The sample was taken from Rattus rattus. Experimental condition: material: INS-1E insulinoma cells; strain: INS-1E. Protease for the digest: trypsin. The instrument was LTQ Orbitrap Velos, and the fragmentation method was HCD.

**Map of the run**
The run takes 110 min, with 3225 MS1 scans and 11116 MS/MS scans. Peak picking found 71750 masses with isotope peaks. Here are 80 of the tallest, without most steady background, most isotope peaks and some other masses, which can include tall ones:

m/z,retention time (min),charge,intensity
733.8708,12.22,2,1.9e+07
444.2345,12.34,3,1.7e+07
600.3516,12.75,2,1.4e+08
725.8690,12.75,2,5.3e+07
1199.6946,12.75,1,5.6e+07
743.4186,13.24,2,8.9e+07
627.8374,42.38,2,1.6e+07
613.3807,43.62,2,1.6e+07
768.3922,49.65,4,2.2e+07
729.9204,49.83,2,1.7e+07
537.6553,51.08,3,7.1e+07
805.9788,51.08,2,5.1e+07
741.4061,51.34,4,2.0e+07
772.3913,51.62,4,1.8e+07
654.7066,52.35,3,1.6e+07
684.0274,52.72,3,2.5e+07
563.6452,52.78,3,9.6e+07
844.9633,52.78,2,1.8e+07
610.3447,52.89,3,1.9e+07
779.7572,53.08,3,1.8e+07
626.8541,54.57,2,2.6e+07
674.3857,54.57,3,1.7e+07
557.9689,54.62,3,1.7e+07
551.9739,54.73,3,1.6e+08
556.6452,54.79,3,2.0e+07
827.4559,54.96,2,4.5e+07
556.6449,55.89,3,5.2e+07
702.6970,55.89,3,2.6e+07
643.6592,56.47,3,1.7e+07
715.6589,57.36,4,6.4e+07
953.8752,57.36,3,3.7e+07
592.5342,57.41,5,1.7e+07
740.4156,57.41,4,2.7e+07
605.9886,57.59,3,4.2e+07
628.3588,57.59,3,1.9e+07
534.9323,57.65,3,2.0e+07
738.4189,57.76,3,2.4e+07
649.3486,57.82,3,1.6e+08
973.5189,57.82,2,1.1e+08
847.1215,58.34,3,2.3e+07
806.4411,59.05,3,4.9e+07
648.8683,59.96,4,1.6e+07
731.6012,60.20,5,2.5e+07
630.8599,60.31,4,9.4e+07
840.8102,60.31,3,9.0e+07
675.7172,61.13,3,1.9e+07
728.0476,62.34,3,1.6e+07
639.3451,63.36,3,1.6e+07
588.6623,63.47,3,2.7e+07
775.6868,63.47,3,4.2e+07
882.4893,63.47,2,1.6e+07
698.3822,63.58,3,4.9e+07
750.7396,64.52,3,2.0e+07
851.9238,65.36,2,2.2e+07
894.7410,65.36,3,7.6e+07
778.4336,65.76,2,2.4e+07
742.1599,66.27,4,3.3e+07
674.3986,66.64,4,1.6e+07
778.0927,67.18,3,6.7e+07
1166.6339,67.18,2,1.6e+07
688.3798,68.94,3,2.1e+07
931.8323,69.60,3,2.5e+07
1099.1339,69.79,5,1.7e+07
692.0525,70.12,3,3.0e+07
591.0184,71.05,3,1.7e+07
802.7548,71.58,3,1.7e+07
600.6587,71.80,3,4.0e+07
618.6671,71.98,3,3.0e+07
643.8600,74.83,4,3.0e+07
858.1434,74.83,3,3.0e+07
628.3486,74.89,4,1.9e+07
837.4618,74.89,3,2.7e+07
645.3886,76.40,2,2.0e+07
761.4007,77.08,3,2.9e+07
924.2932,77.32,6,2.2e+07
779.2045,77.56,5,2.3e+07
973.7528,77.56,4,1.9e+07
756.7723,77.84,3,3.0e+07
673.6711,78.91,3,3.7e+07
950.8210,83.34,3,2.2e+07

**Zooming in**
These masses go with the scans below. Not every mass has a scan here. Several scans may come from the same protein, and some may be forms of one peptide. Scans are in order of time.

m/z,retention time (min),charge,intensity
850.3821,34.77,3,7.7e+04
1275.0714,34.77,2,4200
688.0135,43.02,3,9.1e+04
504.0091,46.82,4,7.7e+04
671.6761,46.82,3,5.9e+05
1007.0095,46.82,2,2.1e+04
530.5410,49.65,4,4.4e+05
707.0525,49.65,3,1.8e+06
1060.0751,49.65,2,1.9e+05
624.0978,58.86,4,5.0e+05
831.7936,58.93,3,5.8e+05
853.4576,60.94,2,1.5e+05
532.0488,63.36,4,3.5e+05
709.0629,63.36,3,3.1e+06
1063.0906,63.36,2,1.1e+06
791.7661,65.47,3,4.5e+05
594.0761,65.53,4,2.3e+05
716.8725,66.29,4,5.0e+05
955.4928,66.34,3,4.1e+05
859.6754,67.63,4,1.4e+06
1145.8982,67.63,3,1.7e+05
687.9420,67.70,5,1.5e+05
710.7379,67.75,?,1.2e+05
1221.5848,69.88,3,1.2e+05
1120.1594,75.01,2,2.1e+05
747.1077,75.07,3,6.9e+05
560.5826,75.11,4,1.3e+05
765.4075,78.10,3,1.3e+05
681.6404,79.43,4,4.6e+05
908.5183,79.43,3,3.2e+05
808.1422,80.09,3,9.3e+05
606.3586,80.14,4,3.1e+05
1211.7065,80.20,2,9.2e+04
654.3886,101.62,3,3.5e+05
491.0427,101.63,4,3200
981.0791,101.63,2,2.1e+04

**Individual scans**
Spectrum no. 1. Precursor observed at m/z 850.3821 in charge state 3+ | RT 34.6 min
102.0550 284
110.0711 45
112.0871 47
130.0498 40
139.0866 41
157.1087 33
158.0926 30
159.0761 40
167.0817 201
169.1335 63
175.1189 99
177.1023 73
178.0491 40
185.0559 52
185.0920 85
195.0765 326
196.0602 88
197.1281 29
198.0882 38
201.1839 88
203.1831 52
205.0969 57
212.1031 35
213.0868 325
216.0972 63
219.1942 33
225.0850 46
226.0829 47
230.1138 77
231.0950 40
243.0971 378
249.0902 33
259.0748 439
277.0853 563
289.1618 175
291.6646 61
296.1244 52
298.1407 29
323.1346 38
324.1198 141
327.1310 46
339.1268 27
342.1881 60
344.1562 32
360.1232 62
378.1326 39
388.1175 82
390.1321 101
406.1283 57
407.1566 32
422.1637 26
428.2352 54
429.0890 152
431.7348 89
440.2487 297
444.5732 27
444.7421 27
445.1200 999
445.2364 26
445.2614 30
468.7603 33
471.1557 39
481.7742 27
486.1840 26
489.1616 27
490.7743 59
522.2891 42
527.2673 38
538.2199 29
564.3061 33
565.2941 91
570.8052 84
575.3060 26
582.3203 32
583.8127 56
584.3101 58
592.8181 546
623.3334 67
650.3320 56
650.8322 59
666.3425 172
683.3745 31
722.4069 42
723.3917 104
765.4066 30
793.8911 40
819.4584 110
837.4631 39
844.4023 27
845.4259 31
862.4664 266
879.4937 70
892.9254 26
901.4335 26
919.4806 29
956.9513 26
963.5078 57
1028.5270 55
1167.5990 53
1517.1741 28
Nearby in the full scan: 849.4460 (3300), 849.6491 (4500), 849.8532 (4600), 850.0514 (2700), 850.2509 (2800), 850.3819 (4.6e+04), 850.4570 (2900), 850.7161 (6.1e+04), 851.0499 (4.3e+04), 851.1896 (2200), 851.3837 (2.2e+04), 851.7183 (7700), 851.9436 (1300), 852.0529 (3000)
Leading candidate: [Acetyl]-AEM[Oxidation]ETQNTGTEDGFTPVTHRGGR (confidence 99%)
From: Putatative 28 kDa protein, isoform CRA_a (LOC289809, A6JPZ3, Rattus norvegicus)
Assignments:
mz,ion
102.06,immonium E
110.07,immonium H
112.09,immonium R-NH3
157.11,y1-H2O
158.09,y1-NH3
175.12,y1
225.09,b2-H2O
243.10,b2
289.16,y3
291.66,y5++
342.19,y6++
344.16,int(TQN)
360.12,int(M[Oxidation]ET-H2O)
378.13,int(M[Oxidation]ET)
388.12,int(EM[Oxidation]E-H2O)
390.13,b3
406.13,int(EM[Oxidation]E)
428.24,y4-NH3
431.73,y8-NH3++
440.25,y8++
445.26,y4
481.77,y9-H2O++
490.77,y9++
564.31,y10++
565.29,y5-NH3
582.32,y5
583.81,y11-H2O++
584.31,y11-NH3++
592.82,y11++
650.33,y12++
650.83,y12++ isotope
666.34,y6-NH3
683.37,y6
793.89,y15++
844.40,y16++
862.47,y8-NH3
879.49,y8
892.93,y17-NH3++
901.43,y17++
956.95,y18-NH3++
963.51,y9-NH3
1167.60,y11-NH3

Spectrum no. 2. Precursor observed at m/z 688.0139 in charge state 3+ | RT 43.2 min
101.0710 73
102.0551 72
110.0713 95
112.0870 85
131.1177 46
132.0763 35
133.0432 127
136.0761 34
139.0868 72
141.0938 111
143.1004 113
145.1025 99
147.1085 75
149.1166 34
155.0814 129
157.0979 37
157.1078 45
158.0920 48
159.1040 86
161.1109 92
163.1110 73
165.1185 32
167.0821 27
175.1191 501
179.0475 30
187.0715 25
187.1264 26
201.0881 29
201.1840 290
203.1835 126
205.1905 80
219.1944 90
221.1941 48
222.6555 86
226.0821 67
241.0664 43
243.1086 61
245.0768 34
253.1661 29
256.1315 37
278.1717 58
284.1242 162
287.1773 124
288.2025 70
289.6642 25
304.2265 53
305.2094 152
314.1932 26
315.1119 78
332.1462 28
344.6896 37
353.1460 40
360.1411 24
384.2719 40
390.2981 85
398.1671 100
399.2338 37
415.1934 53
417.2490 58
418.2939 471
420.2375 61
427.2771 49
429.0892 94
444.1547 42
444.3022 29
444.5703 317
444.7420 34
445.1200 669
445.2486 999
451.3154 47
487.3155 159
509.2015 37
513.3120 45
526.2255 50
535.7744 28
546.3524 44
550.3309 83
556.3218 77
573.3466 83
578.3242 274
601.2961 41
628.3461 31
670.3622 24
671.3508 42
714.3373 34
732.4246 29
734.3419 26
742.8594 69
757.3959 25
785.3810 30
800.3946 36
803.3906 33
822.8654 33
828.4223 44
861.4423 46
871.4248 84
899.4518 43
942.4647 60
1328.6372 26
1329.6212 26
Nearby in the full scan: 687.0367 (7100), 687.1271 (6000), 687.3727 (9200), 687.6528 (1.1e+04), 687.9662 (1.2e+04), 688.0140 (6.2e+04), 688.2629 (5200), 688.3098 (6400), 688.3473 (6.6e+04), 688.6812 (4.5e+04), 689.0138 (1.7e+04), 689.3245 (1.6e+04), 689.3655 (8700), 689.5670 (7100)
Leading candidate: [iTRAQ8plex]-IC[Carbamidomethyl]PGENQAAEDELRR (confidence 99%)
From: Mismatch repair endonuclease PMS2 (Pms2, B1H246, Rattus norvegicus)
Assignments:
mz,ion
101.07,immonium Q
102.06,immonium E
112.09,immonium R-NH3
133.04,immonium C(cam)
157.11,y1-H2O
158.09,y1-NH3
175.12,y1
222.66,y3++
278.17,y4-H2O++
284.12,int(PGE)
287.18,y4++
305.21,whole tag
314.19,y2-NH3
315.11,int(C[Carbamidomethyl]PG)
344.69,y5++
390.30,a1
398.17,int(PGEN)
399.23,int(ELR)
418.29,b1
427.28,y3-NH3
444.15,int(C[Carbamidomethyl]PGE)
444.30,y3
526.23,int(PGENQ)
535.77,y9-NH3++
550.33,a2
556.32,y4-NH3
573.35,y4
578.32,b2
601.30,y10++
670.36,y5-H2O
671.35,y5-NH3
734.34,y13-NH3++
742.86,y13++
800.39,y6-NH3
822.87,y14++
861.44,b5
871.42,y7-NH3
942.46,y8-NH3

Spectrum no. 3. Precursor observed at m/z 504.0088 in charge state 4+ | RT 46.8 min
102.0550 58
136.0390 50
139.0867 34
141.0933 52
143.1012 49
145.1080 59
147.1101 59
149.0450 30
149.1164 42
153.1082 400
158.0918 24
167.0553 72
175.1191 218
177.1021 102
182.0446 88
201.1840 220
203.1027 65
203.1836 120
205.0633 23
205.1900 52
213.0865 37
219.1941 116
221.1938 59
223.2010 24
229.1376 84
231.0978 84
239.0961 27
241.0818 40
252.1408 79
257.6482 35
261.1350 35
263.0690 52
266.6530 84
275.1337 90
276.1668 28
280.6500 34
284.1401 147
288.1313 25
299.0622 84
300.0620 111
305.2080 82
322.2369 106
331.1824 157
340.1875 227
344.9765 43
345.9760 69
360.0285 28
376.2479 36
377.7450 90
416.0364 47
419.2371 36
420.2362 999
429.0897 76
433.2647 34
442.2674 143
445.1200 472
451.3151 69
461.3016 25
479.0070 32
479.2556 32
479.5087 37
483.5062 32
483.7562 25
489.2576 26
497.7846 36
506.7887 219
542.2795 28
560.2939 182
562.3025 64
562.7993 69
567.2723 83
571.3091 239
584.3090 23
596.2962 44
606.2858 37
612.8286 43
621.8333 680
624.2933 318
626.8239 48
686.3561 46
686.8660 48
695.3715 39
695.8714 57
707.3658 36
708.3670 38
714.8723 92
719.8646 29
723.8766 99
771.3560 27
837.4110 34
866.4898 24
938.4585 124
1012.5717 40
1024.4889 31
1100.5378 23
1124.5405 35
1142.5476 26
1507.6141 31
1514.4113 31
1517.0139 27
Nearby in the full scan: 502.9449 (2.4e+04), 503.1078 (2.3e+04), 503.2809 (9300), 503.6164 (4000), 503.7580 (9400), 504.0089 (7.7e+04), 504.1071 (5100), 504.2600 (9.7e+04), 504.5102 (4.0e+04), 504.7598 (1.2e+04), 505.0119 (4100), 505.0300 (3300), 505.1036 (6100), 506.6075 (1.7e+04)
Leading candidate: [iTRAQ8plex]-DM[Oxidation]GFTEEEFK[iTRAQ8plex]R (confidence 99%)
From: Adenosine deaminase (Ada, Q920P6, Rattus norvegicus)
Assignments:
mz,ion
102.06,immonium E
158.09,y1-NH3
175.12,y1
203.10,int(TE-CO)
205.06,int(M[Oxidation]G)
213.09,int(TE-H2O)
231.10,int(TE)
305.21,whole tag
377.75,y3++
420.24,b1
433.26,y4-H2O++
442.27,y4++
497.78,y5-H2O++
506.79,y5++
560.29,b3-CH4SO
562.30,y6-H2O++
562.80,y6-NH3++
567.27,b2
571.31,y6++
596.30,a3
606.29,b3-H2O
612.83,y7-H2O++
621.83,y7++
624.29,b3
686.36,y8-H2O++
686.87,y8-H2O++ isotope
695.37,y8++
695.87,y8++ isotope
707.37,b4-CH4SO
714.87,y9-H2O++
723.88,y9++
771.36,b4
1012.57,y5

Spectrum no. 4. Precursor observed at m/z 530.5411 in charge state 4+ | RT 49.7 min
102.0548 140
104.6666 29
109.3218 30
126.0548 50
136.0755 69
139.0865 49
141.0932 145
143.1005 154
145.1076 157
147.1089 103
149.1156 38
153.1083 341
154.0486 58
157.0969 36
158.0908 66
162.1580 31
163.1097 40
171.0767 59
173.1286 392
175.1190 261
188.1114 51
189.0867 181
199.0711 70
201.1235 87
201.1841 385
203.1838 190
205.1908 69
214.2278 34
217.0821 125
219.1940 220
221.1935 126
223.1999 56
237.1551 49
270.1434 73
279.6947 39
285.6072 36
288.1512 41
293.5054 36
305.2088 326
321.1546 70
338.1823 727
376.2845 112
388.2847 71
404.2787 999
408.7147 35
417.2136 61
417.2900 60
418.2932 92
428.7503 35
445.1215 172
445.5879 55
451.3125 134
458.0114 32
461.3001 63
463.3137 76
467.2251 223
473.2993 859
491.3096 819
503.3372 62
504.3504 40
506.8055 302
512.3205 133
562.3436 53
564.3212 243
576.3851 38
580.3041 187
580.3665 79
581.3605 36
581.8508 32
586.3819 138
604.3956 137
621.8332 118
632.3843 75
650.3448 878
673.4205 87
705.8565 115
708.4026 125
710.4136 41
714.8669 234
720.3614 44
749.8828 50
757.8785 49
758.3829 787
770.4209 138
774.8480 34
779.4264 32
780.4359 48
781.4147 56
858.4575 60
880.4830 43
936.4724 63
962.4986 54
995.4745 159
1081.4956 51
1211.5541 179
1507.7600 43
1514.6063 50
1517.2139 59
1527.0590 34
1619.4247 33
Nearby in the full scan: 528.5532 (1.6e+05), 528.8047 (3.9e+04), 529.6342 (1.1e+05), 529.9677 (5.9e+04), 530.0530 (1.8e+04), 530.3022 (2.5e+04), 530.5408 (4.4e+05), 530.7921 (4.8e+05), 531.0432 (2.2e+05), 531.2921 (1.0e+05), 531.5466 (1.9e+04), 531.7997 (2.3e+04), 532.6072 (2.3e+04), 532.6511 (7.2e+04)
Leading candidate: [iTRAQ8plex]-VSISEGDDK[iTRAQ8plex]IEYR (confidence 99%)
From: rRNA 2'-O-methyltransferase fibrillarin (Fbl, P22509, Rattus norvegicus)
Assignments:
mz,ion
102.05,immonium E
136.08,immonium Y
158.09,y1-NH3
173.13,int(SI-CO)
175.12,y1
189.09,int(SE-CO)
199.07,int(SE-H2O)
201.12,int(SI)
217.08,int(SE)
270.14,int(SIS-H2O)
288.15,int(SIS)
305.21,whole tag
321.15,y2-NH3
338.18,y2
376.28,a1
404.28,b1
463.31,a2
467.23,y3
473.30,b2-H2O
491.31,b2
506.81,y5++
564.32,y6++
580.30,y4
586.38,b3-H2O
604.40,b3
621.83,y7++
650.34,y8++
673.42,b4-H2O
705.86,y9-H2O++
714.87,y9++
758.38,y10++
770.42,b9++

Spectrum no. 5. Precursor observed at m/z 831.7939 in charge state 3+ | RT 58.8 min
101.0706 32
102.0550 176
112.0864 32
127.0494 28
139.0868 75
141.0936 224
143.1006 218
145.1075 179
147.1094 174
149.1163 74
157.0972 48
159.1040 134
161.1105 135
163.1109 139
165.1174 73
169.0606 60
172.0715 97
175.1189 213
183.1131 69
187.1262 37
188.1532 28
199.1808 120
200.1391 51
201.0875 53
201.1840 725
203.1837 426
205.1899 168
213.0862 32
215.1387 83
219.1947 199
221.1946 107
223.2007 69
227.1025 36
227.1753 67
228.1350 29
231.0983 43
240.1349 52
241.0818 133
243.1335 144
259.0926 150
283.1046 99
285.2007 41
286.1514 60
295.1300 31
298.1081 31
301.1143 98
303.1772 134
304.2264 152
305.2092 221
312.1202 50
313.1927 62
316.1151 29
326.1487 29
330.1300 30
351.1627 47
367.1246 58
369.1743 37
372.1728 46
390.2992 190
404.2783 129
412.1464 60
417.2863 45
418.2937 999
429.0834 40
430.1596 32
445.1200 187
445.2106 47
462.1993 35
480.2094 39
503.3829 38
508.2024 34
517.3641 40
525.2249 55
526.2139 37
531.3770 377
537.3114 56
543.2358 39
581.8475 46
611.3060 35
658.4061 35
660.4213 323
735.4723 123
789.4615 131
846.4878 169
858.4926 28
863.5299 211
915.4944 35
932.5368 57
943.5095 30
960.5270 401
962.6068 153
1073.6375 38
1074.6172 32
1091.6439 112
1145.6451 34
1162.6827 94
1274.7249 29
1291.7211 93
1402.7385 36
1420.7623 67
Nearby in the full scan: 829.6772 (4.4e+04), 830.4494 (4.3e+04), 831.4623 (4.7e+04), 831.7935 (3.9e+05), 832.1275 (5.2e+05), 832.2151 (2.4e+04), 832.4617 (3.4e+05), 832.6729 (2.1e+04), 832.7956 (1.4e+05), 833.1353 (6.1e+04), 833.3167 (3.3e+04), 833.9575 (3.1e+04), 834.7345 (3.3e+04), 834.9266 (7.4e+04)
Leading candidate: [iTRAQ8plex]-LLEEGNIEEAEVQK[iTRAQ8plex]QR (confidence 99%)
From: Oxysterol-binding protein (Osbpl3, D3ZHZ3, Rattus norvegicus)
Assignments:
mz,ion
101.07,immonium Q
102.06,immonium E
112.09,immonium R-NH3
175.12,y1
283.10,int(EGN-H2O)
286.15,y2-NH3
301.11,int(EGN)
303.18,y2
305.21,whole tag
312.12,int(EEA-H2O)
316.12,int(EEG)
330.13,int(EEA)
372.17,int(LEE)
390.30,a1
418.29,b1
430.16,int(EEGN)
503.38,a2
531.38,b2
537.31,y6-H2O++
581.85,y7++
660.42,b3
735.47,y3
789.46,b4
846.49,b5
863.53,y4
932.54,a6
943.51,b6-NH3
960.53,b6
962.61,y5
1074.62,y6-NH3
1091.64,y6
1145.65,y7-NH3
1162.68,y7
1291.72,y8
1402.74,b10
1420.76,y9

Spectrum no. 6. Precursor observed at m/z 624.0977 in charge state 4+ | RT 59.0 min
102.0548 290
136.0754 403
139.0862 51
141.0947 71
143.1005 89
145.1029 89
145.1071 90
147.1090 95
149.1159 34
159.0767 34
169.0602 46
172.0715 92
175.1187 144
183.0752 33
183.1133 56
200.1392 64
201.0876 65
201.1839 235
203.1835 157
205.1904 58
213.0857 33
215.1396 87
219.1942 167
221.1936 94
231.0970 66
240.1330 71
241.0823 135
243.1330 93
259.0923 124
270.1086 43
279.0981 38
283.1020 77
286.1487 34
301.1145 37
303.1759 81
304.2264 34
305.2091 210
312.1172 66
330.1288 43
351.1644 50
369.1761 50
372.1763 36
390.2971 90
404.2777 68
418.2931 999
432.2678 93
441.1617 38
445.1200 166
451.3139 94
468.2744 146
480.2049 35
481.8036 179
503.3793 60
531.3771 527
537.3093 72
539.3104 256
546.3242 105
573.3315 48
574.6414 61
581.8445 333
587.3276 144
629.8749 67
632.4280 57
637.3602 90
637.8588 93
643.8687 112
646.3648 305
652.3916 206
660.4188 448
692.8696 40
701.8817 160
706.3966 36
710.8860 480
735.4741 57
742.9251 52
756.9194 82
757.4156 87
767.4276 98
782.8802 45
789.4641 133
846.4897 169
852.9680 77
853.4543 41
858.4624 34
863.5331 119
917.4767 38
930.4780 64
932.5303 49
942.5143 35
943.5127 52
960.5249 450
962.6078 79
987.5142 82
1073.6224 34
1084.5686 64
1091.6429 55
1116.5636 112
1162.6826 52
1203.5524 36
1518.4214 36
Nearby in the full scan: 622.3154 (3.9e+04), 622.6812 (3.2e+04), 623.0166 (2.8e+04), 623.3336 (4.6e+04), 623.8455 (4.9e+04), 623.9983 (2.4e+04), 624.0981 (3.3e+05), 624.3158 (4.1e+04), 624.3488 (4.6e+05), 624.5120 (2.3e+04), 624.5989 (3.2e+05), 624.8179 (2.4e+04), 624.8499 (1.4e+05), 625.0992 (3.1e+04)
Same neutral mass as scan 5, in a different charge state and at about the same time. Shared peaks include scan 5's y1, y2, y3, y4, y5, y6, y7 and y7++.
Leading candidate: [iTRAQ8plex]-LLEEGNIEEAEVQK[iTRAQ8plex]QR (confidence 99%)
From: Oxysterol-binding protein (Osbpl3, D3ZHZ3, Rattus norvegicus)
Assignments:
mz,ion
102.05,immonium E
172.07,int(GN)
175.12,y1
183.08,int(EA-H2O)
201.09,int(EA)
215.14,int(LE-CO)
231.10,int(EE-CO)
241.08,int(EE-H2O)
243.13,int(LE)
259.09,int(EE)
283.10,int(EGN-H2O)
286.15,y2-NH3
301.11,int(EGN)
303.18,y2
305.21,whole tag
312.12,int(EEA-H2O)
330.13,int(EEA)
372.18,int(LEE)
390.30,a1
418.29,b1
432.27,y4++
481.80,y5++
503.38,a2
531.38,b2
546.32,y6++
573.33,y7-NH3++
581.84,y7++
632.43,a3
637.36,y8-H2O++
637.86,y8-NH3++
646.36,y8++
660.42,b3
701.88,y9-H2O++
710.89,y9++
735.47,y3
767.43,y10++
789.46,b4
846.49,b5
852.97,y12++
863.53,y4
917.48,y13++
932.53,a6
942.51,b6-H2O
960.52,b6
962.61,y5
1073.62,b7
1091.64,y6
1162.68,y7

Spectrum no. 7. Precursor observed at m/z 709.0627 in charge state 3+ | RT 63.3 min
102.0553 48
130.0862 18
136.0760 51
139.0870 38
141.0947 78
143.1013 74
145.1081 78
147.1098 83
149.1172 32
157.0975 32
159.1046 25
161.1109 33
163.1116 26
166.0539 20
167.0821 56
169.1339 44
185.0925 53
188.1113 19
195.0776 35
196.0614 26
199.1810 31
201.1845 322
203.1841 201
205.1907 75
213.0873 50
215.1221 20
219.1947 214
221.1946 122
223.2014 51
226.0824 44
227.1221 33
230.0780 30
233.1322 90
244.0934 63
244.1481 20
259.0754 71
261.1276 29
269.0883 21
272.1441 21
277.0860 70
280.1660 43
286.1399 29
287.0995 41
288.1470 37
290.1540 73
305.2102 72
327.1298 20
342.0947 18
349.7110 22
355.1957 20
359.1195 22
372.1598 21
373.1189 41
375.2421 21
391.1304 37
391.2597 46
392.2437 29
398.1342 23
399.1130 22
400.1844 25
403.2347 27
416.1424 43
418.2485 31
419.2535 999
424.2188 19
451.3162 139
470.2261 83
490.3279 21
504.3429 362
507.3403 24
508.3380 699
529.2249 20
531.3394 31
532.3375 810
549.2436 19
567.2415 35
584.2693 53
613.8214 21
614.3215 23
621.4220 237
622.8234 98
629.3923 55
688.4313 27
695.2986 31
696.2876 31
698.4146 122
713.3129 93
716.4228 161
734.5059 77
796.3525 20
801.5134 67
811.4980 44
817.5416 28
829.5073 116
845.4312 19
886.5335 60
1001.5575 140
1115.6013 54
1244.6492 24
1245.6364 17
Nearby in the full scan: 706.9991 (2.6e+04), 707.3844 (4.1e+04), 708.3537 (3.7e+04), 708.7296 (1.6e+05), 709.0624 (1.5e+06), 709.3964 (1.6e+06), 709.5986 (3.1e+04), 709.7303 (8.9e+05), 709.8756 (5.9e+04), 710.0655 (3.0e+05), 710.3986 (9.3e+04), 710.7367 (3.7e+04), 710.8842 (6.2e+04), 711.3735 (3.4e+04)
Leading candidate: [iTRAQ8plex]-NLPSLGDNEM[Oxidation]LIGK[iTRAQ8plex] (confidence 99%)
From: Solute carrier family 7, member 14 (Slc7a14, D3ZSU3, Rattus norvegicus)
Assignments:
mz,ion
102.06,immonium E
157.10,int(PS-CO)
167.08,int(PS-H2O)
185.09,int(PS)
226.08,int(NE-H2O)
230.08,int(DN)
233.13,int(M[Oxidation]L-CO)
244.09,int(NE)
259.08,int(EM[Oxidation]-H2O)
261.13,int(M[Oxidation]L)
277.09,int(EM[Oxidation])
286.14,int(LGD)
287.10,int(GDN)
305.21,whole tag
355.20,int(PSLG)
359.12,int(DNE)
373.12,int(NEM[Oxidation]-H2O)
391.13,int(NEM[Oxidation])
391.26,a1
400.18,int(LGDN)
416.14,int(GDNE)
419.25,b1
451.32,y1
470.23,int(PSLGD)
490.33,y2-H2O
504.34,a2
508.34,y2
532.34,b2
584.27,int(PSLGDN)
621.42,y3
629.39,b3
688.43,a4
698.41,b4-H2O
716.42,b4
734.51,y4
801.51,a5
811.50,b5-H2O
817.54,y5-CH4SO
829.51,b5
886.53,b6
1001.56,b7
1115.60,b8
1244.65,b9
1245.64,b9 isotope

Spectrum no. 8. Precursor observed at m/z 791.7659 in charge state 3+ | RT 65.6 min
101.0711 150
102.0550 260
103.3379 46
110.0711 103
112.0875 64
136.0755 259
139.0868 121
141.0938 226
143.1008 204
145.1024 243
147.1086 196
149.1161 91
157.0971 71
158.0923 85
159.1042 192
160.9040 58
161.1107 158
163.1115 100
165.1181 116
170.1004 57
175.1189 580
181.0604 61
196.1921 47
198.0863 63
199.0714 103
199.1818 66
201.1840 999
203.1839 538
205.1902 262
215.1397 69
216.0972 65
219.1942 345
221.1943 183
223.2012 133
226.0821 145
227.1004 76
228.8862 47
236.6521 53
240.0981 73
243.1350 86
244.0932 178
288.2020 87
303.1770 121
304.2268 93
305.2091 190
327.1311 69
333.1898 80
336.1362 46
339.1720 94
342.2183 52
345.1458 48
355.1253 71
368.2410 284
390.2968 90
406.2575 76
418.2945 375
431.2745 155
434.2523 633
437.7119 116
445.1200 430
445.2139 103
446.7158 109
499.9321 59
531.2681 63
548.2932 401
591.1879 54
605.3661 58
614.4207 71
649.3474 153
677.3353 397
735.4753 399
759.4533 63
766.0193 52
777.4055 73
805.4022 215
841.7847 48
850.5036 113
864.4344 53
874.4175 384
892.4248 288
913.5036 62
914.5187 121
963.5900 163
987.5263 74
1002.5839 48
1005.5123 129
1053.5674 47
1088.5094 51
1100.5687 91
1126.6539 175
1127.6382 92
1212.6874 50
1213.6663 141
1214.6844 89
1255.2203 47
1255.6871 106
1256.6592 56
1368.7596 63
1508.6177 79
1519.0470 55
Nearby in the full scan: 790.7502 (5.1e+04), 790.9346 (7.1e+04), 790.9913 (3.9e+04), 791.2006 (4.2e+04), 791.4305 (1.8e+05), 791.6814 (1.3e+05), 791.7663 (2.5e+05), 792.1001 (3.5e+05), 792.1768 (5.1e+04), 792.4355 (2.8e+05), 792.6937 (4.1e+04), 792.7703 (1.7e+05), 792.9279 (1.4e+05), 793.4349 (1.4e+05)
Leading candidate: [iTRAQ8plex]-ENEQSLLEYLDK[iTRAQ8plex]QR (confidence 99%)
From: DNA mismatch repair protein (Msh6, D4A0U9, Rattus norvegicus)
Assignments:
mz,ion
101.07,immonium Q
102.06,immonium E
112.09,immonium R-NH3
136.08,immonium Y
158.09,y1-NH3
175.12,y1
303.18,y2
305.21,whole tag
368.24,y3++
406.26,a1
434.25,b1
531.27,b2-NH3
548.29,b2
649.35,a3
677.34,b3
735.48,y3
777.41,a4
805.40,b4
850.50,y4
864.43,a5
874.42,b5-H2O
892.42,b5
913.50,y12++
963.59,y5
1005.51,b6
1100.57,b7-H2O
1126.65,y6
1255.69,y7
1368.76,y8

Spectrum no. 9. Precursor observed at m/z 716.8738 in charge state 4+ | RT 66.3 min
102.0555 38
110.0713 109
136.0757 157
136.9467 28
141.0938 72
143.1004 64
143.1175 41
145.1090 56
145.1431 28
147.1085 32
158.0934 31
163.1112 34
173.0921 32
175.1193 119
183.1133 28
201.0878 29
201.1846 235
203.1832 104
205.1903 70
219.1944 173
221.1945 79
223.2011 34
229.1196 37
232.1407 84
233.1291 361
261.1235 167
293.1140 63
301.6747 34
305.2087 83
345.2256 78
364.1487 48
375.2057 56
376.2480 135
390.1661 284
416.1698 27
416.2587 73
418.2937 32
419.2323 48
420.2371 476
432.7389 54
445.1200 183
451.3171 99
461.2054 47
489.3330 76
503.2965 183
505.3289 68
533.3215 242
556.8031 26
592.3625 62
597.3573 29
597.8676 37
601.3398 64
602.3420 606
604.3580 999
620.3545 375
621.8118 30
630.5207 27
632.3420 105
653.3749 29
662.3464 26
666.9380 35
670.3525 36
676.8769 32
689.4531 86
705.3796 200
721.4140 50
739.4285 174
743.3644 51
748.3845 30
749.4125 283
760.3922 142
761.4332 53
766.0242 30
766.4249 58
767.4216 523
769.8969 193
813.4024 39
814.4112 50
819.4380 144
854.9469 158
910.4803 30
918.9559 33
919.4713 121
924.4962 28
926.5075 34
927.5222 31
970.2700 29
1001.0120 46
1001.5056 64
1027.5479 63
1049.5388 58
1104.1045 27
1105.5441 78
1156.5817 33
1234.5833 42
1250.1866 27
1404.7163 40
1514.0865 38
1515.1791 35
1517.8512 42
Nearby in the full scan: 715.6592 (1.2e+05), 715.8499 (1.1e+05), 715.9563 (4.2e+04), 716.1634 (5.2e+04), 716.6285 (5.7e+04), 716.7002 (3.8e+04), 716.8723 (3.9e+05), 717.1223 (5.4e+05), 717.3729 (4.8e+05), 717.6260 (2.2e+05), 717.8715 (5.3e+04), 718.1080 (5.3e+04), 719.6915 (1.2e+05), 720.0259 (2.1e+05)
Leading candidate: [iTRAQ8plex]-DLSFPYEAVEGC[Carbamidomethyl]K[iTRAQ8plex]QESALGR (confidence 99%)
From: A-kinase anchor protein 1, mitochondrial (Akap1, O88884, Rattus norvegicus)
Assignments:
mz,ion
102.06,immonium E
136.08,immonium Y
158.09,y1-NH3
173.09,int(EA-CO)
175.12,y1
201.09,int(EA)
229.12,int(VE)
232.14,y2
233.13,int(PY-CO)
261.12,int(PY)
293.11,int(YE)
305.21,whole tag
345.23,y3
364.15,int(YEA)
390.17,int(PYE)
416.26,y4
420.24,b1
461.21,int(PYEA)
503.30,y5
505.33,a2
533.32,b2
592.36,a3
602.34,b3-H2O
620.35,b3
632.34,y6
676.88,y9++
705.38,y10++
739.43,a4
743.36,y7-NH3
749.41,b4-H2O
760.39,y7
767.42,b4
769.90,y11++
819.44,y12++
854.95,y13++
910.48,y14-H2O++
919.47,y14++
1001.01,y15++
1001.51,y15++ isotope
1027.55,b6
1049.54,y16++
1156.58,b7

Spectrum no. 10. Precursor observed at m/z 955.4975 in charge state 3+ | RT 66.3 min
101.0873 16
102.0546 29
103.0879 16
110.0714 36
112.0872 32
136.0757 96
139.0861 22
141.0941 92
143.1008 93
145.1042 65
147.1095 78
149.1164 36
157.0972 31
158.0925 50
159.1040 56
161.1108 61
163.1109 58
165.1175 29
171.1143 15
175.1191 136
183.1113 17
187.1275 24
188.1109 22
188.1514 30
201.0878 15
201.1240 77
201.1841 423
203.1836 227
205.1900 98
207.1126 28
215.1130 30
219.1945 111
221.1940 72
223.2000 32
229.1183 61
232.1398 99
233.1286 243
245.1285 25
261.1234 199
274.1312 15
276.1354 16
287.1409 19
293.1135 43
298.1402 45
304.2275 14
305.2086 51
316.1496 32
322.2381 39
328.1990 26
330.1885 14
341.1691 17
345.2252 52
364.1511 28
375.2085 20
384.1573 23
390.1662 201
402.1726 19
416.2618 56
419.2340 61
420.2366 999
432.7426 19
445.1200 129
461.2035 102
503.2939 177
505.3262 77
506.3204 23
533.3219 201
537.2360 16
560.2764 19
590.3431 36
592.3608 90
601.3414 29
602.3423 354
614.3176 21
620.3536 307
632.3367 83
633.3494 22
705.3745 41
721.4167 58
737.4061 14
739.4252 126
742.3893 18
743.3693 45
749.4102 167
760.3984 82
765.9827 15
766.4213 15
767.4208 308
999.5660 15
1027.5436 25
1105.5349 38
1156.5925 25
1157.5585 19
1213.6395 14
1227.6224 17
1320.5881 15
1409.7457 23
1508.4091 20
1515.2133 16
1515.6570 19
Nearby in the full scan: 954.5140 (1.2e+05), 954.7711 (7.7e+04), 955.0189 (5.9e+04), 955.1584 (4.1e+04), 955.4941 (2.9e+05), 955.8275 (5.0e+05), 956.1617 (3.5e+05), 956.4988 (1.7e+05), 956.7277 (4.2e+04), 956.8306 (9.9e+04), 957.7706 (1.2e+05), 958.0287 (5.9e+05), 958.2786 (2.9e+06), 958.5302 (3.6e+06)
The same neutral mass as scan 9, in a different charge state and at about the same time. Recurring here: that scan's y1, y2, y3, y4, y5, y6, y7 and y10++.
Leading candidate: [iTRAQ8plex]-DLSFPYEAVEGC[Carbamidomethyl]K[iTRAQ8plex]QESALGR (confidence 99%)
From: A-kinase anchor protein 1, mitochondrial (Akap1, O88884, Rattus norvegicus)
Assignments:
mz,ion
102.05,immonium E
112.09,immonium R-NH3
136.08,immonium Y
158.09,y1-NH3
171.11,int(AV)
175.12,y1
183.11,int(LS-H2O)
201.09,int(EA)
201.12,int(LS)
215.11,y2-NH3
229.12,int(VE)
232.14,y2
233.13,int(PY-CO)
245.13,int(FP)
261.12,int(PY)
293.11,int(YE)
305.21,whole tag
328.20,y3-NH3
345.23,y3
364.15,int(YEA)
390.17,int(PYE)
416.26,y4
420.24,b1
461.20,int(PYEA)
503.29,y5
505.33,a2
533.32,b2
537.24,int(FPYE)
560.28,int(PYEAV)
592.36,a3
602.34,b3-H2O
614.32,y6-H2O
620.35,b3
632.34,y6
633.35,y6 isotope
705.37,y10++
739.43,a4
742.39,y7-H2O
743.37,y7-NH3
749.41,b4-H2O
760.40,y7
767.42,b4
1027.54,b6
1156.59,b7
1157.56,y18-H2O++
1227.62,b8
1409.75,y10

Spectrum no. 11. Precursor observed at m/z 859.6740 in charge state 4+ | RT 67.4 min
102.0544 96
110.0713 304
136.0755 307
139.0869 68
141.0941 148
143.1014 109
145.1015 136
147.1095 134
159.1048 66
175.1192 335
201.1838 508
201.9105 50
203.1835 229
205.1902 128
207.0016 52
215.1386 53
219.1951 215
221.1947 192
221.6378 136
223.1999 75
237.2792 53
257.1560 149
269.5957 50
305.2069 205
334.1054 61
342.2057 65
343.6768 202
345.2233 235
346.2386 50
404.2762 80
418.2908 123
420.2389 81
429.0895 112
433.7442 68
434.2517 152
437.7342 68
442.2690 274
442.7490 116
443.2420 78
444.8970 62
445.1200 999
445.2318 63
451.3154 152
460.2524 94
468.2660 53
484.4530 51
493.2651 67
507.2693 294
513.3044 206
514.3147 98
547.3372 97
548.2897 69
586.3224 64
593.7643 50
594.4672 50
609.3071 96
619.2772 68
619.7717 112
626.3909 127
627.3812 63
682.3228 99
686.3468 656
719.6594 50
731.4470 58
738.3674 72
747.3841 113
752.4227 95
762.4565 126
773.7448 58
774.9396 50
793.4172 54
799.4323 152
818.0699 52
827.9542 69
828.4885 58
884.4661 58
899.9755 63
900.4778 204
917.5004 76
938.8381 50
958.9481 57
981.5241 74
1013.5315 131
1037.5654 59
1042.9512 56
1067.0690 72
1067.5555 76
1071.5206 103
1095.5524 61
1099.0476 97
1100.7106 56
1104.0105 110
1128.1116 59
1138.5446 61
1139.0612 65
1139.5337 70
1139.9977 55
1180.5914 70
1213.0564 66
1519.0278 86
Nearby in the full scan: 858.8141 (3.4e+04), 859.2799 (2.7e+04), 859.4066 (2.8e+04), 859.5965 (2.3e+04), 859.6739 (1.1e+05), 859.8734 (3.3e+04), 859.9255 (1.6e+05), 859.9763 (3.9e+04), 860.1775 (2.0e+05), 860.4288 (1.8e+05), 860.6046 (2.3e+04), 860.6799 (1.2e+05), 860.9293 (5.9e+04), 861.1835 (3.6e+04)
Leading candidate: [iTRAQ8plex]-HAIGSNEYGEM[Oxidation]EPERLAAM[Oxidation]LTLPEDVAR (confidence 90%)
From: [Pyruvate dehydrogenase [acetyl-transferring]]-phosphatase 2, mitochondrial (Pdp2, O88484, Rattus norvegicus)
Assignments:
mz,ion
102.05,immonium E
110.07,immonium H
136.08,immonium Y
175.12,y1
221.64,b1++
257.16,b2++
305.21,whole tag
334.11,int(GEM[Oxidation])
342.21,b4++
343.68,y6++
345.22,y3
433.74,b6-H2O++
442.27,b1
442.75,b6++
460.25,y4
507.27,b7++
513.30,b2
514.31,b2 isotope
626.39,b3
686.35,y6
752.42,b5-H2O
799.43,y7
900.48,y8
1013.53,b7
1138.54,b18++
1139.06,b18++ isotope

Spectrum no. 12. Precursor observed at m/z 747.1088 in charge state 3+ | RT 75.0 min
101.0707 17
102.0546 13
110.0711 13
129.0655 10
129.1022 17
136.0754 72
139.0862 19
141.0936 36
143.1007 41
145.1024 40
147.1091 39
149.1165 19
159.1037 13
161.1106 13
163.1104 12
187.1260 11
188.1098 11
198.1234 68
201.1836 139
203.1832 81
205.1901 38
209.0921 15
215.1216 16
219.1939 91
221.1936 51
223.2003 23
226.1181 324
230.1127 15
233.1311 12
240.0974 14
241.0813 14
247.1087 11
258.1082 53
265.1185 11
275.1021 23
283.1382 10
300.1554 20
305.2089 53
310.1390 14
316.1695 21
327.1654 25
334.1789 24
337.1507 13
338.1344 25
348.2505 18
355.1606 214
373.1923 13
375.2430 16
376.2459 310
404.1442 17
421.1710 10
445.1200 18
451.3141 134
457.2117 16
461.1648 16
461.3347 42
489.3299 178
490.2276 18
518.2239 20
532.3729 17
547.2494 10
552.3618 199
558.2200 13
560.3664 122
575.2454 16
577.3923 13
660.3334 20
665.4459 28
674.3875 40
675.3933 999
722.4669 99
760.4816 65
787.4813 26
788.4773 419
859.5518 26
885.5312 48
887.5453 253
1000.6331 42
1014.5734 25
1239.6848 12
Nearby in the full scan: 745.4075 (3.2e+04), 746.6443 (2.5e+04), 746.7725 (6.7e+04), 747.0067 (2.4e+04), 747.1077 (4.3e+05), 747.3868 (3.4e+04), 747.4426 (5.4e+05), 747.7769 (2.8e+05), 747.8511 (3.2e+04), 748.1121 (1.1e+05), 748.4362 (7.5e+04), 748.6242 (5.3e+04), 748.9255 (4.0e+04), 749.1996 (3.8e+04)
Leading candidate: [iTRAQ8plex]-ALADIVIPQEYGITK[iTRAQ8plex] (confidence 99%)
From: Inositol hexakisphosphate and diphosphoinositol-pentakisphosphate kinase (Ppip5k2, A0ABK0LQY2, Rattus norvegicus)
Assignments:
mz,ion
101.07,immonium Q
102.05,immonium E
136.08,immonium Y
198.12,int(PQ-CO)
226.12,int(PQ)
230.11,int(QE-CO)
240.10,int(QE-H2O)
258.11,int(QE)
300.16,int(LAD)
305.21,whole tag
334.18,int(YGI)
337.15,int(PQE-H2O)
348.25,a1
355.16,int(PQE)
376.25,b1
421.17,int(QEY)
451.31,y1
461.33,a2
489.33,b2
518.22,int(PQEY)
532.37,a3
552.36,y2
560.37,b3
575.25,int(PQEYG)
665.45,y3
675.39,b4
722.47,y4
760.48,a5
788.48,b5
859.55,a6
885.53,y5
887.55,b6
1000.63,b7
1014.57,y6
1239.68,y8

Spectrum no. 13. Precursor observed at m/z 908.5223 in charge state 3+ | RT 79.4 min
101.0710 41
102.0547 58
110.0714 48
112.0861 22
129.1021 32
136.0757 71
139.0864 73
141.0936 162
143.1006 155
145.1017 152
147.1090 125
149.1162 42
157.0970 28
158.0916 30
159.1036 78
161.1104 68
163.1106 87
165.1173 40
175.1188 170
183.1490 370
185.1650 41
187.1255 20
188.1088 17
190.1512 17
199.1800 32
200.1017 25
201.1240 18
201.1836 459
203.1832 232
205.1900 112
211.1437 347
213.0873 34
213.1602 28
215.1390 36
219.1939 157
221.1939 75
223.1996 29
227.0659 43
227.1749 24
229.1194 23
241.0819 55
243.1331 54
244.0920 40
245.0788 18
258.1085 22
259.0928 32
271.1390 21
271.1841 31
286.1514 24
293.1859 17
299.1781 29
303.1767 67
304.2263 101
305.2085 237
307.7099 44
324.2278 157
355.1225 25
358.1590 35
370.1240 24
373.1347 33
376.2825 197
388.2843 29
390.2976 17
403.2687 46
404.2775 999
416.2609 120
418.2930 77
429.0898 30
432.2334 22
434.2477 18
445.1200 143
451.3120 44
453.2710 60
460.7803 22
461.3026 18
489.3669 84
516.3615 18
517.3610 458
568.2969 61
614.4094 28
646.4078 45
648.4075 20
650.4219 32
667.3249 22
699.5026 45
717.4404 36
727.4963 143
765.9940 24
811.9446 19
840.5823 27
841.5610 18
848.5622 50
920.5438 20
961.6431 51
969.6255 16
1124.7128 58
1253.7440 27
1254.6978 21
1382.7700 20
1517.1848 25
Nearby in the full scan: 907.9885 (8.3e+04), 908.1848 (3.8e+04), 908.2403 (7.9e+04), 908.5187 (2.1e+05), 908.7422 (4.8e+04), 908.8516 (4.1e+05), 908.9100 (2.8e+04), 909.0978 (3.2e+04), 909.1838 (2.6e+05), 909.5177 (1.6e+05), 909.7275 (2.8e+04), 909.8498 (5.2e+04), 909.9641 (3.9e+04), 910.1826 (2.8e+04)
Leading candidate: [iTRAQ8plex]-VLPLLEDQEEEYLK[iTRAQ8plex]LQR (confidence 99%)
From: Non-SMC condensin II complex, subunit G2 (Ncapg2, A0ABK0LVF6, Rattus norvegicus)
Assignments:
mz,ion
101.07,immonium Q
102.05,immonium E
112.09,immonium R-NH3
136.08,immonium Y
158.09,y1-NH3
175.12,y1
286.15,y2-NH3
303.18,y2
305.21,whole tag
324.23,int(LPL)
355.12,int(EDQ-H2O)
358.16,int(LED)
373.13,int(EDQ)
376.28,a1
404.28,b1
416.26,y3
453.27,int(PLLE)
489.37,a2
517.36,b2
568.30,int(PLLED)
614.41,b3
699.50,a4
727.50,b4
811.94,y10-NH3++
840.58,b5
848.56,y4
961.64,y5
969.63,b6
1124.71,y6
1253.74,y7
1382.77,y8

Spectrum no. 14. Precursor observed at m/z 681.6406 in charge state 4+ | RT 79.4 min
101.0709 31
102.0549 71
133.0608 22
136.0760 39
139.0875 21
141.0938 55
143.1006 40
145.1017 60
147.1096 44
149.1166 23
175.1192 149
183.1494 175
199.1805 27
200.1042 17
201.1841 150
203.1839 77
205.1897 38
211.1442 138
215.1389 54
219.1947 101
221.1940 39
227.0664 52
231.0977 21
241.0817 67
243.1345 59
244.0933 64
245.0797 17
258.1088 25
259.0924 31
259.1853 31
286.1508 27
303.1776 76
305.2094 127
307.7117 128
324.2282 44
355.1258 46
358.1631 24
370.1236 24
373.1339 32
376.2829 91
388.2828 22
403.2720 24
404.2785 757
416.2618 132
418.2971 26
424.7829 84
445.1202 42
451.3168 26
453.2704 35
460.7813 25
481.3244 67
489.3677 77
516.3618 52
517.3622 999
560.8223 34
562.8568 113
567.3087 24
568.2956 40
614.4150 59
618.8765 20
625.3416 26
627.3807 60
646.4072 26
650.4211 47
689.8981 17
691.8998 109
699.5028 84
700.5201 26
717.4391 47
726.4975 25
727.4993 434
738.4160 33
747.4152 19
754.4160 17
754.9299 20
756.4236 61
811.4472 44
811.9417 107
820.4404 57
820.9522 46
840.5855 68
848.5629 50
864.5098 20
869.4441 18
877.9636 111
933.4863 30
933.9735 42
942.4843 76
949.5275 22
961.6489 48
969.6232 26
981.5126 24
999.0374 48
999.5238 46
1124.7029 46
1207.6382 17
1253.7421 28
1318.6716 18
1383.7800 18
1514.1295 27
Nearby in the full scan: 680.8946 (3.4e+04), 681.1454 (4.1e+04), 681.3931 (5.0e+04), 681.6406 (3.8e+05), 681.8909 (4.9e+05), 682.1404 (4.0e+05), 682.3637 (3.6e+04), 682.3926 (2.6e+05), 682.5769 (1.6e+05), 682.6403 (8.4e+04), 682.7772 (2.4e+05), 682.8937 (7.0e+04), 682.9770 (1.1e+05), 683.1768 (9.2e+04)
Same neutral mass as scan 13, at another charge and at about the same time. The peaks in common include that scan's b6, y1, y2, y3, y4, y5, y6 and y7.
Leading candidate: [iTRAQ8plex]-VLPLLEDQEEEYLK[iTRAQ8plex]LQR (confidence 99%)
From: Non-SMC condensin II complex, subunit G2 (Ncapg2, A0ABK0LVF6, Rattus norvegicus)
Assignments:
mz,ion
101.07,immonium Q
102.05,immonium E
136.08,immonium Y
175.12,y1
183.15,int(LP-CO)
211.14,int(LP)
215.14,int(LE-CO)
227.07,int(ED-H2O)
231.10,int(EE-CO)
241.08,int(EE-H2O)
243.13,int(LE)
244.09,int(DQ)
245.08,int(ED)
258.11,int(QE)
259.09,int(EE)
286.15,y2-NH3
303.18,y2
305.21,whole tag
324.23,int(LPL)
355.13,int(EDQ-H2O)
358.16,int(LED)
373.13,int(EDQ)
376.28,a1
404.28,b1
416.26,y3
424.78,y4++
453.27,int(PLLE)
481.32,y5++
489.37,a2
517.36,b2
562.86,y6++
568.30,int(PLLED)
614.42,b3
618.88,y7-NH3++
627.38,y7++
691.90,y8++
699.50,a4
727.50,b4
747.42,y9-H2O++
756.42,y9++
811.45,y10-H2O++
811.94,y10-NH3++
820.44,y10++
820.95,y10++ isotope
840.59,b5
848.56,y4
869.44,y11-NH3++
877.96,y11++
933.49,y12-H2O++
933.97,y12-NH3++
942.48,y12++
961.65,y5
969.62,b6
999.04,y13++
999.52,y13++ isotope
1124.70,y6
1253.74,y7

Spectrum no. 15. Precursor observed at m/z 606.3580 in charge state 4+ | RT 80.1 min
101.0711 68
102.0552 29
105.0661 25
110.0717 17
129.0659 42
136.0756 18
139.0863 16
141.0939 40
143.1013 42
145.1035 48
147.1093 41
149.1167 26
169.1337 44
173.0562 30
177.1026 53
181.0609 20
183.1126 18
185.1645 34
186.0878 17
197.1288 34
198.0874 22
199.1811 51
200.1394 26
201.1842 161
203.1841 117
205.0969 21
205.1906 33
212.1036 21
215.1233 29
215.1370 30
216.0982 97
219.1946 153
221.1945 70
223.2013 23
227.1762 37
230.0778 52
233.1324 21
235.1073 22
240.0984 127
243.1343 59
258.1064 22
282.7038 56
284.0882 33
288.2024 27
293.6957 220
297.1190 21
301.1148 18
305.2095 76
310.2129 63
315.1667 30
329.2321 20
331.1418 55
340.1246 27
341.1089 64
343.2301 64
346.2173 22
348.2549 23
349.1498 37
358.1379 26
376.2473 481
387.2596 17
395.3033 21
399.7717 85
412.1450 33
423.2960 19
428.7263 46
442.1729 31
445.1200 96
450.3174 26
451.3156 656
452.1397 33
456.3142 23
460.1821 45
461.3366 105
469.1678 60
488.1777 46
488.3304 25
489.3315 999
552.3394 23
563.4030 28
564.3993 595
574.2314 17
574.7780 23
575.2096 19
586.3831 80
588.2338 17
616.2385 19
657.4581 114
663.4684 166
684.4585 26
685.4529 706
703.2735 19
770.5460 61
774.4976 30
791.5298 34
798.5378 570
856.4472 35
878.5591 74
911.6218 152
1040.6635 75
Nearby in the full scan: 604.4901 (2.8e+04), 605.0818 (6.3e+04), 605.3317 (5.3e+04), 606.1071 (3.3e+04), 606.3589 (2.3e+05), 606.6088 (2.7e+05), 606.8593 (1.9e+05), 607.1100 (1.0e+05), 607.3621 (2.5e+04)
Leading candidate: [iTRAQ8plex]-ALPVLIEQGDGFSQVLK[iTRAQ8plex] (confidence 99%)
From: Similar to DC8/DC31 protein (Predicted), isoform CRA_b (Nsl1, A6JGY4, Rattus norvegicus)
Assignments:
mz,ion
101.07,immonium Q
102.06,immonium E
169.13,int(PV-CO)
173.06,int(GD)
177.10,int(GF-CO)
186.09,int(QG)
197.13,int(PV)
198.09,int(SQ-H2O)
199.18,int(LI-CO)
205.10,int(GF)
215.14,int(IE-CO)
216.10,int(SQ)
227.18,int(LI)
230.08,int(GDG)
235.11,int(FS)
240.10,int(EQ-H2O)
243.13,int(IE)
258.11,int(EQ)
282.70,y2++
301.11,int(QGD)
305.21,whole tag
310.21,int(LPV)
315.17,int(SQV)
348.25,a1
358.14,int(QGDG)
376.25,b1
423.30,int(LPVL)
451.32,y1
461.34,a2
489.33,b2
552.34,int(PVLIE)
564.40,y2
586.38,b3
657.46,a4
663.47,y3
685.45,b4
770.55,a5
774.50,y4-NH3
791.53,y4
798.54,b5
878.56,y5
911.62,b6
1040.66,b7

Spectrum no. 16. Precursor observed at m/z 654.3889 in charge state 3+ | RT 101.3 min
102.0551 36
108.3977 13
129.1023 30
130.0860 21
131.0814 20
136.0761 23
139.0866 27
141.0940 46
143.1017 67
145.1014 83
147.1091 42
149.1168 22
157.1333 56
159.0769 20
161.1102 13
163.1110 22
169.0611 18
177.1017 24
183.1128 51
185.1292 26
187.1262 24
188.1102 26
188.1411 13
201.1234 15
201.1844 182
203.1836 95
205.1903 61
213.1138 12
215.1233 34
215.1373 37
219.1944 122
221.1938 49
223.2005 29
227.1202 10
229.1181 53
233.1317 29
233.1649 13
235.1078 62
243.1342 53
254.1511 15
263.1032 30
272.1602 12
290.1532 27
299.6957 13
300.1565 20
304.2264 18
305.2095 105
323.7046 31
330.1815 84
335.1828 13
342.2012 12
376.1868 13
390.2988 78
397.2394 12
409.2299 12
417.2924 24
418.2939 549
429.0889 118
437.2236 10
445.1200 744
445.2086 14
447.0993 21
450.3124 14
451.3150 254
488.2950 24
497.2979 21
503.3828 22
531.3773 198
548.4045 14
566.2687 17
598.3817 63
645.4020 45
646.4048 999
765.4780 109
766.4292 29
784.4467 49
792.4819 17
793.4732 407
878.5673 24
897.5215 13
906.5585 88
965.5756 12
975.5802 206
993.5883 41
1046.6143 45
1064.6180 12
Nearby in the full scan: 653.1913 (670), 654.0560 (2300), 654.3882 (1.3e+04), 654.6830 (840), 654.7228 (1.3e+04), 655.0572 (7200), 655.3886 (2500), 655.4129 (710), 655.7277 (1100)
Leading candidate: [iTRAQ8plex]-IIDFLSALEGFK[iTRAQ8plex] (confidence 99%)
From: DNA mismatch repair protein (Msh6, D4A0U9, Rattus norvegicus)
Assignments:
mz,ion
102.06,immonium E
131.08,int(SA-CO)
157.13,int(AL-CO)
159.08,int(SA)
183.11,int(LS-H2O)
185.13,int(AL)
201.12,int(LS)
215.14,int(LE-CO)
229.12,int(ID)
235.11,int(DF-CO)
243.13,int(LE)
254.15,int(LSA-H2O)
263.10,int(DF)
272.16,int(LSA)
299.70,y2++
300.16,int(LEG)
305.21,whole tag
376.19,int(IDF)
390.30,a1
418.29,b1
451.32,y1
503.38,a2
531.38,b2
598.38,y2
646.40,b3
765.48,a4
766.43,y4-H2O
784.45,y4
793.47,b4
878.57,a5
897.52,y5
906.56,b5
975.58,b6-H2O
993.59,b6
1046.61,b7-H2O
1064.62,b7

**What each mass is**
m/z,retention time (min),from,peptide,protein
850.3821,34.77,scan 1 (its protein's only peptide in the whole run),[Acetyl]-AEM[Oxidation]ETQNTGTEDGFTPVTHRGGR,"Putatative 28 kDa protein, isoform CRA_a (A6JPZ3) (rests on one peptide)"
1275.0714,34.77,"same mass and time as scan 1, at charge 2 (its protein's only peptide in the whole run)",[Acetyl]-AEM[Oxidation]ETQNTGTEDGFTPVTHRGGR,"Putatative 28 kDa protein, isoform CRA_a (A6JPZ3) (rests on one peptide)"
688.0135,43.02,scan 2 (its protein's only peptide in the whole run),[iTRAQ8plex]-IC[Carbamidomethyl]PGENQAAEDELRR,Pms2 (rests on one peptide)
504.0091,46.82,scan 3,[iTRAQ8plex]-DM[Oxidation]GFTEEEFK[iTRAQ8plex]R,Ada
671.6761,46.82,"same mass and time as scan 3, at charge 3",[iTRAQ8plex]-DM[Oxidation]GFTEEEFK[iTRAQ8plex]R,Ada
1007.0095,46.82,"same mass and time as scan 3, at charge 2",[iTRAQ8plex]-DM[Oxidation]GFTEEEFK[iTRAQ8plex]R,Ada
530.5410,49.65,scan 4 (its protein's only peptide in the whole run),[iTRAQ8plex]-VSISEGDDK[iTRAQ8plex]IEYR,Fbl (rests on one peptide)
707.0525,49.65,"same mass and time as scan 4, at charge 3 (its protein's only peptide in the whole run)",[iTRAQ8plex]-VSISEGDDK[iTRAQ8plex]IEYR,Fbl (rests on one peptide)
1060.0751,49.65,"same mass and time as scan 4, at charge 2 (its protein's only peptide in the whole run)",[iTRAQ8plex]-VSISEGDDK[iTRAQ8plex]IEYR,Fbl (rests on one peptide)
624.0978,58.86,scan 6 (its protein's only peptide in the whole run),[iTRAQ8plex]-LLEEGNIEEAEVQK[iTRAQ8plex]QR,Osbpl3 (rests on one peptide)
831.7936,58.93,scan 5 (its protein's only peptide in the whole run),[iTRAQ8plex]-LLEEGNIEEAEVQK[iTRAQ8plex]QR,Osbpl3 (rests on one peptide)
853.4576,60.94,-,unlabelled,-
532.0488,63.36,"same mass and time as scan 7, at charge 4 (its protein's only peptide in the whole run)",[iTRAQ8plex]-NLPSLGDNEM[Oxidation]LIGK[iTRAQ8plex],Slc7a14 (rests on one peptide)
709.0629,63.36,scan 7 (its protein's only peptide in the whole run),[iTRAQ8plex]-NLPSLGDNEM[Oxidation]LIGK[iTRAQ8plex],Slc7a14 (rests on one peptide)
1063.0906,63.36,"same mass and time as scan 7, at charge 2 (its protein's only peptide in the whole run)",[iTRAQ8plex]-NLPSLGDNEM[Oxidation]LIGK[iTRAQ8plex],Slc7a14 (rests on one peptide)
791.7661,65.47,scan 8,[iTRAQ8plex]-ENEQSLLEYLDK[iTRAQ8plex]QR,Msh6
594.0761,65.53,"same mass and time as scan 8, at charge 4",[iTRAQ8plex]-ENEQSLLEYLDK[iTRAQ8plex]QR,Msh6
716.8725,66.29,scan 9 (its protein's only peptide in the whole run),[iTRAQ8plex]-DLSFPYEAVEGC[Carbamidomethyl]K[iTRAQ8plex]QESALGR,Akap1 (rests on one peptide)
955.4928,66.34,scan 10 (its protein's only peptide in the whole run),[iTRAQ8plex]-DLSFPYEAVEGC[Carbamidomethyl]K[iTRAQ8plex]QESALGR,Akap1 (rests on one peptide)
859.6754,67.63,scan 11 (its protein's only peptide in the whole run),[iTRAQ8plex]-HAIGSNEYGEM[Oxidation]EPERLAAM[Oxidation]LTLPEDVAR,Pdp2 (rests on one peptide)
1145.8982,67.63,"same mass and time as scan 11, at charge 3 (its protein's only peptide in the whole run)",[iTRAQ8plex]-HAIGSNEYGEM[Oxidation]EPERLAAM[Oxidation]LTLPEDVAR,Pdp2 (rests on one peptide)
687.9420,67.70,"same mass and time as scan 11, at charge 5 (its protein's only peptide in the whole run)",[iTRAQ8plex]-HAIGSNEYGEM[Oxidation]EPERLAAM[Oxidation]LTLPEDVAR,Pdp2 (rests on one peptide)
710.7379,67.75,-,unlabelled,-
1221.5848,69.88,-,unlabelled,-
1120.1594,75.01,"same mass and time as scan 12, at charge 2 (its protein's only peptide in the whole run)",[iTRAQ8plex]-ALADIVIPQEYGITK[iTRAQ8plex],Ppip5k2 (rests on one peptide)
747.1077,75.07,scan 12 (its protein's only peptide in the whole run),[iTRAQ8plex]-ALADIVIPQEYGITK[iTRAQ8plex],Ppip5k2 (rests on one peptide)
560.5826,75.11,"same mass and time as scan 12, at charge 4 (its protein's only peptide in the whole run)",[iTRAQ8plex]-ALADIVIPQEYGITK[iTRAQ8plex],Ppip5k2 (rests on one peptide)
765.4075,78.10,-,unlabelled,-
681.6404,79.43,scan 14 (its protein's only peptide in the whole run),[iTRAQ8plex]-VLPLLEDQEEEYLK[iTRAQ8plex]LQR,Ncapg2 (rests on one peptide)
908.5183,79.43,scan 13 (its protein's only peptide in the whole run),[iTRAQ8plex]-VLPLLEDQEEEYLK[iTRAQ8plex]LQR,Ncapg2 (rests on one peptide)
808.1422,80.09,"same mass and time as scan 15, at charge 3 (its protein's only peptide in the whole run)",[iTRAQ8plex]-ALPVLIEQGDGFSQVLK[iTRAQ8plex],Nsl1 (rests on one peptide)
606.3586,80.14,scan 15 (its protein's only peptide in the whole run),[iTRAQ8plex]-ALPVLIEQGDGFSQVLK[iTRAQ8plex],Nsl1 (rests on one peptide)
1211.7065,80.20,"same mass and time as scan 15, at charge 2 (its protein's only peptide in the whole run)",[iTRAQ8plex]-ALPVLIEQGDGFSQVLK[iTRAQ8plex],Nsl1 (rests on one peptide)
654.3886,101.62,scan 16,[iTRAQ8plex]-IIDFLSALEGFK[iTRAQ8plex],Msh6
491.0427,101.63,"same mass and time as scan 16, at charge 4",[iTRAQ8plex]-IIDFLSALEGFK[iTRAQ8plex],Msh6
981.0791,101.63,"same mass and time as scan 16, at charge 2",[iTRAQ8plex]-IIDFLSALEGFK[iTRAQ8plex],Msh6

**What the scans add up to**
- Scans 8 and 16: 2 peptides of DNA mismatch repair protein (Msh6, D4A0U9, Rattus norvegicus). These scans cover residues 935-946 and 1026-1039 of its 1441 residues.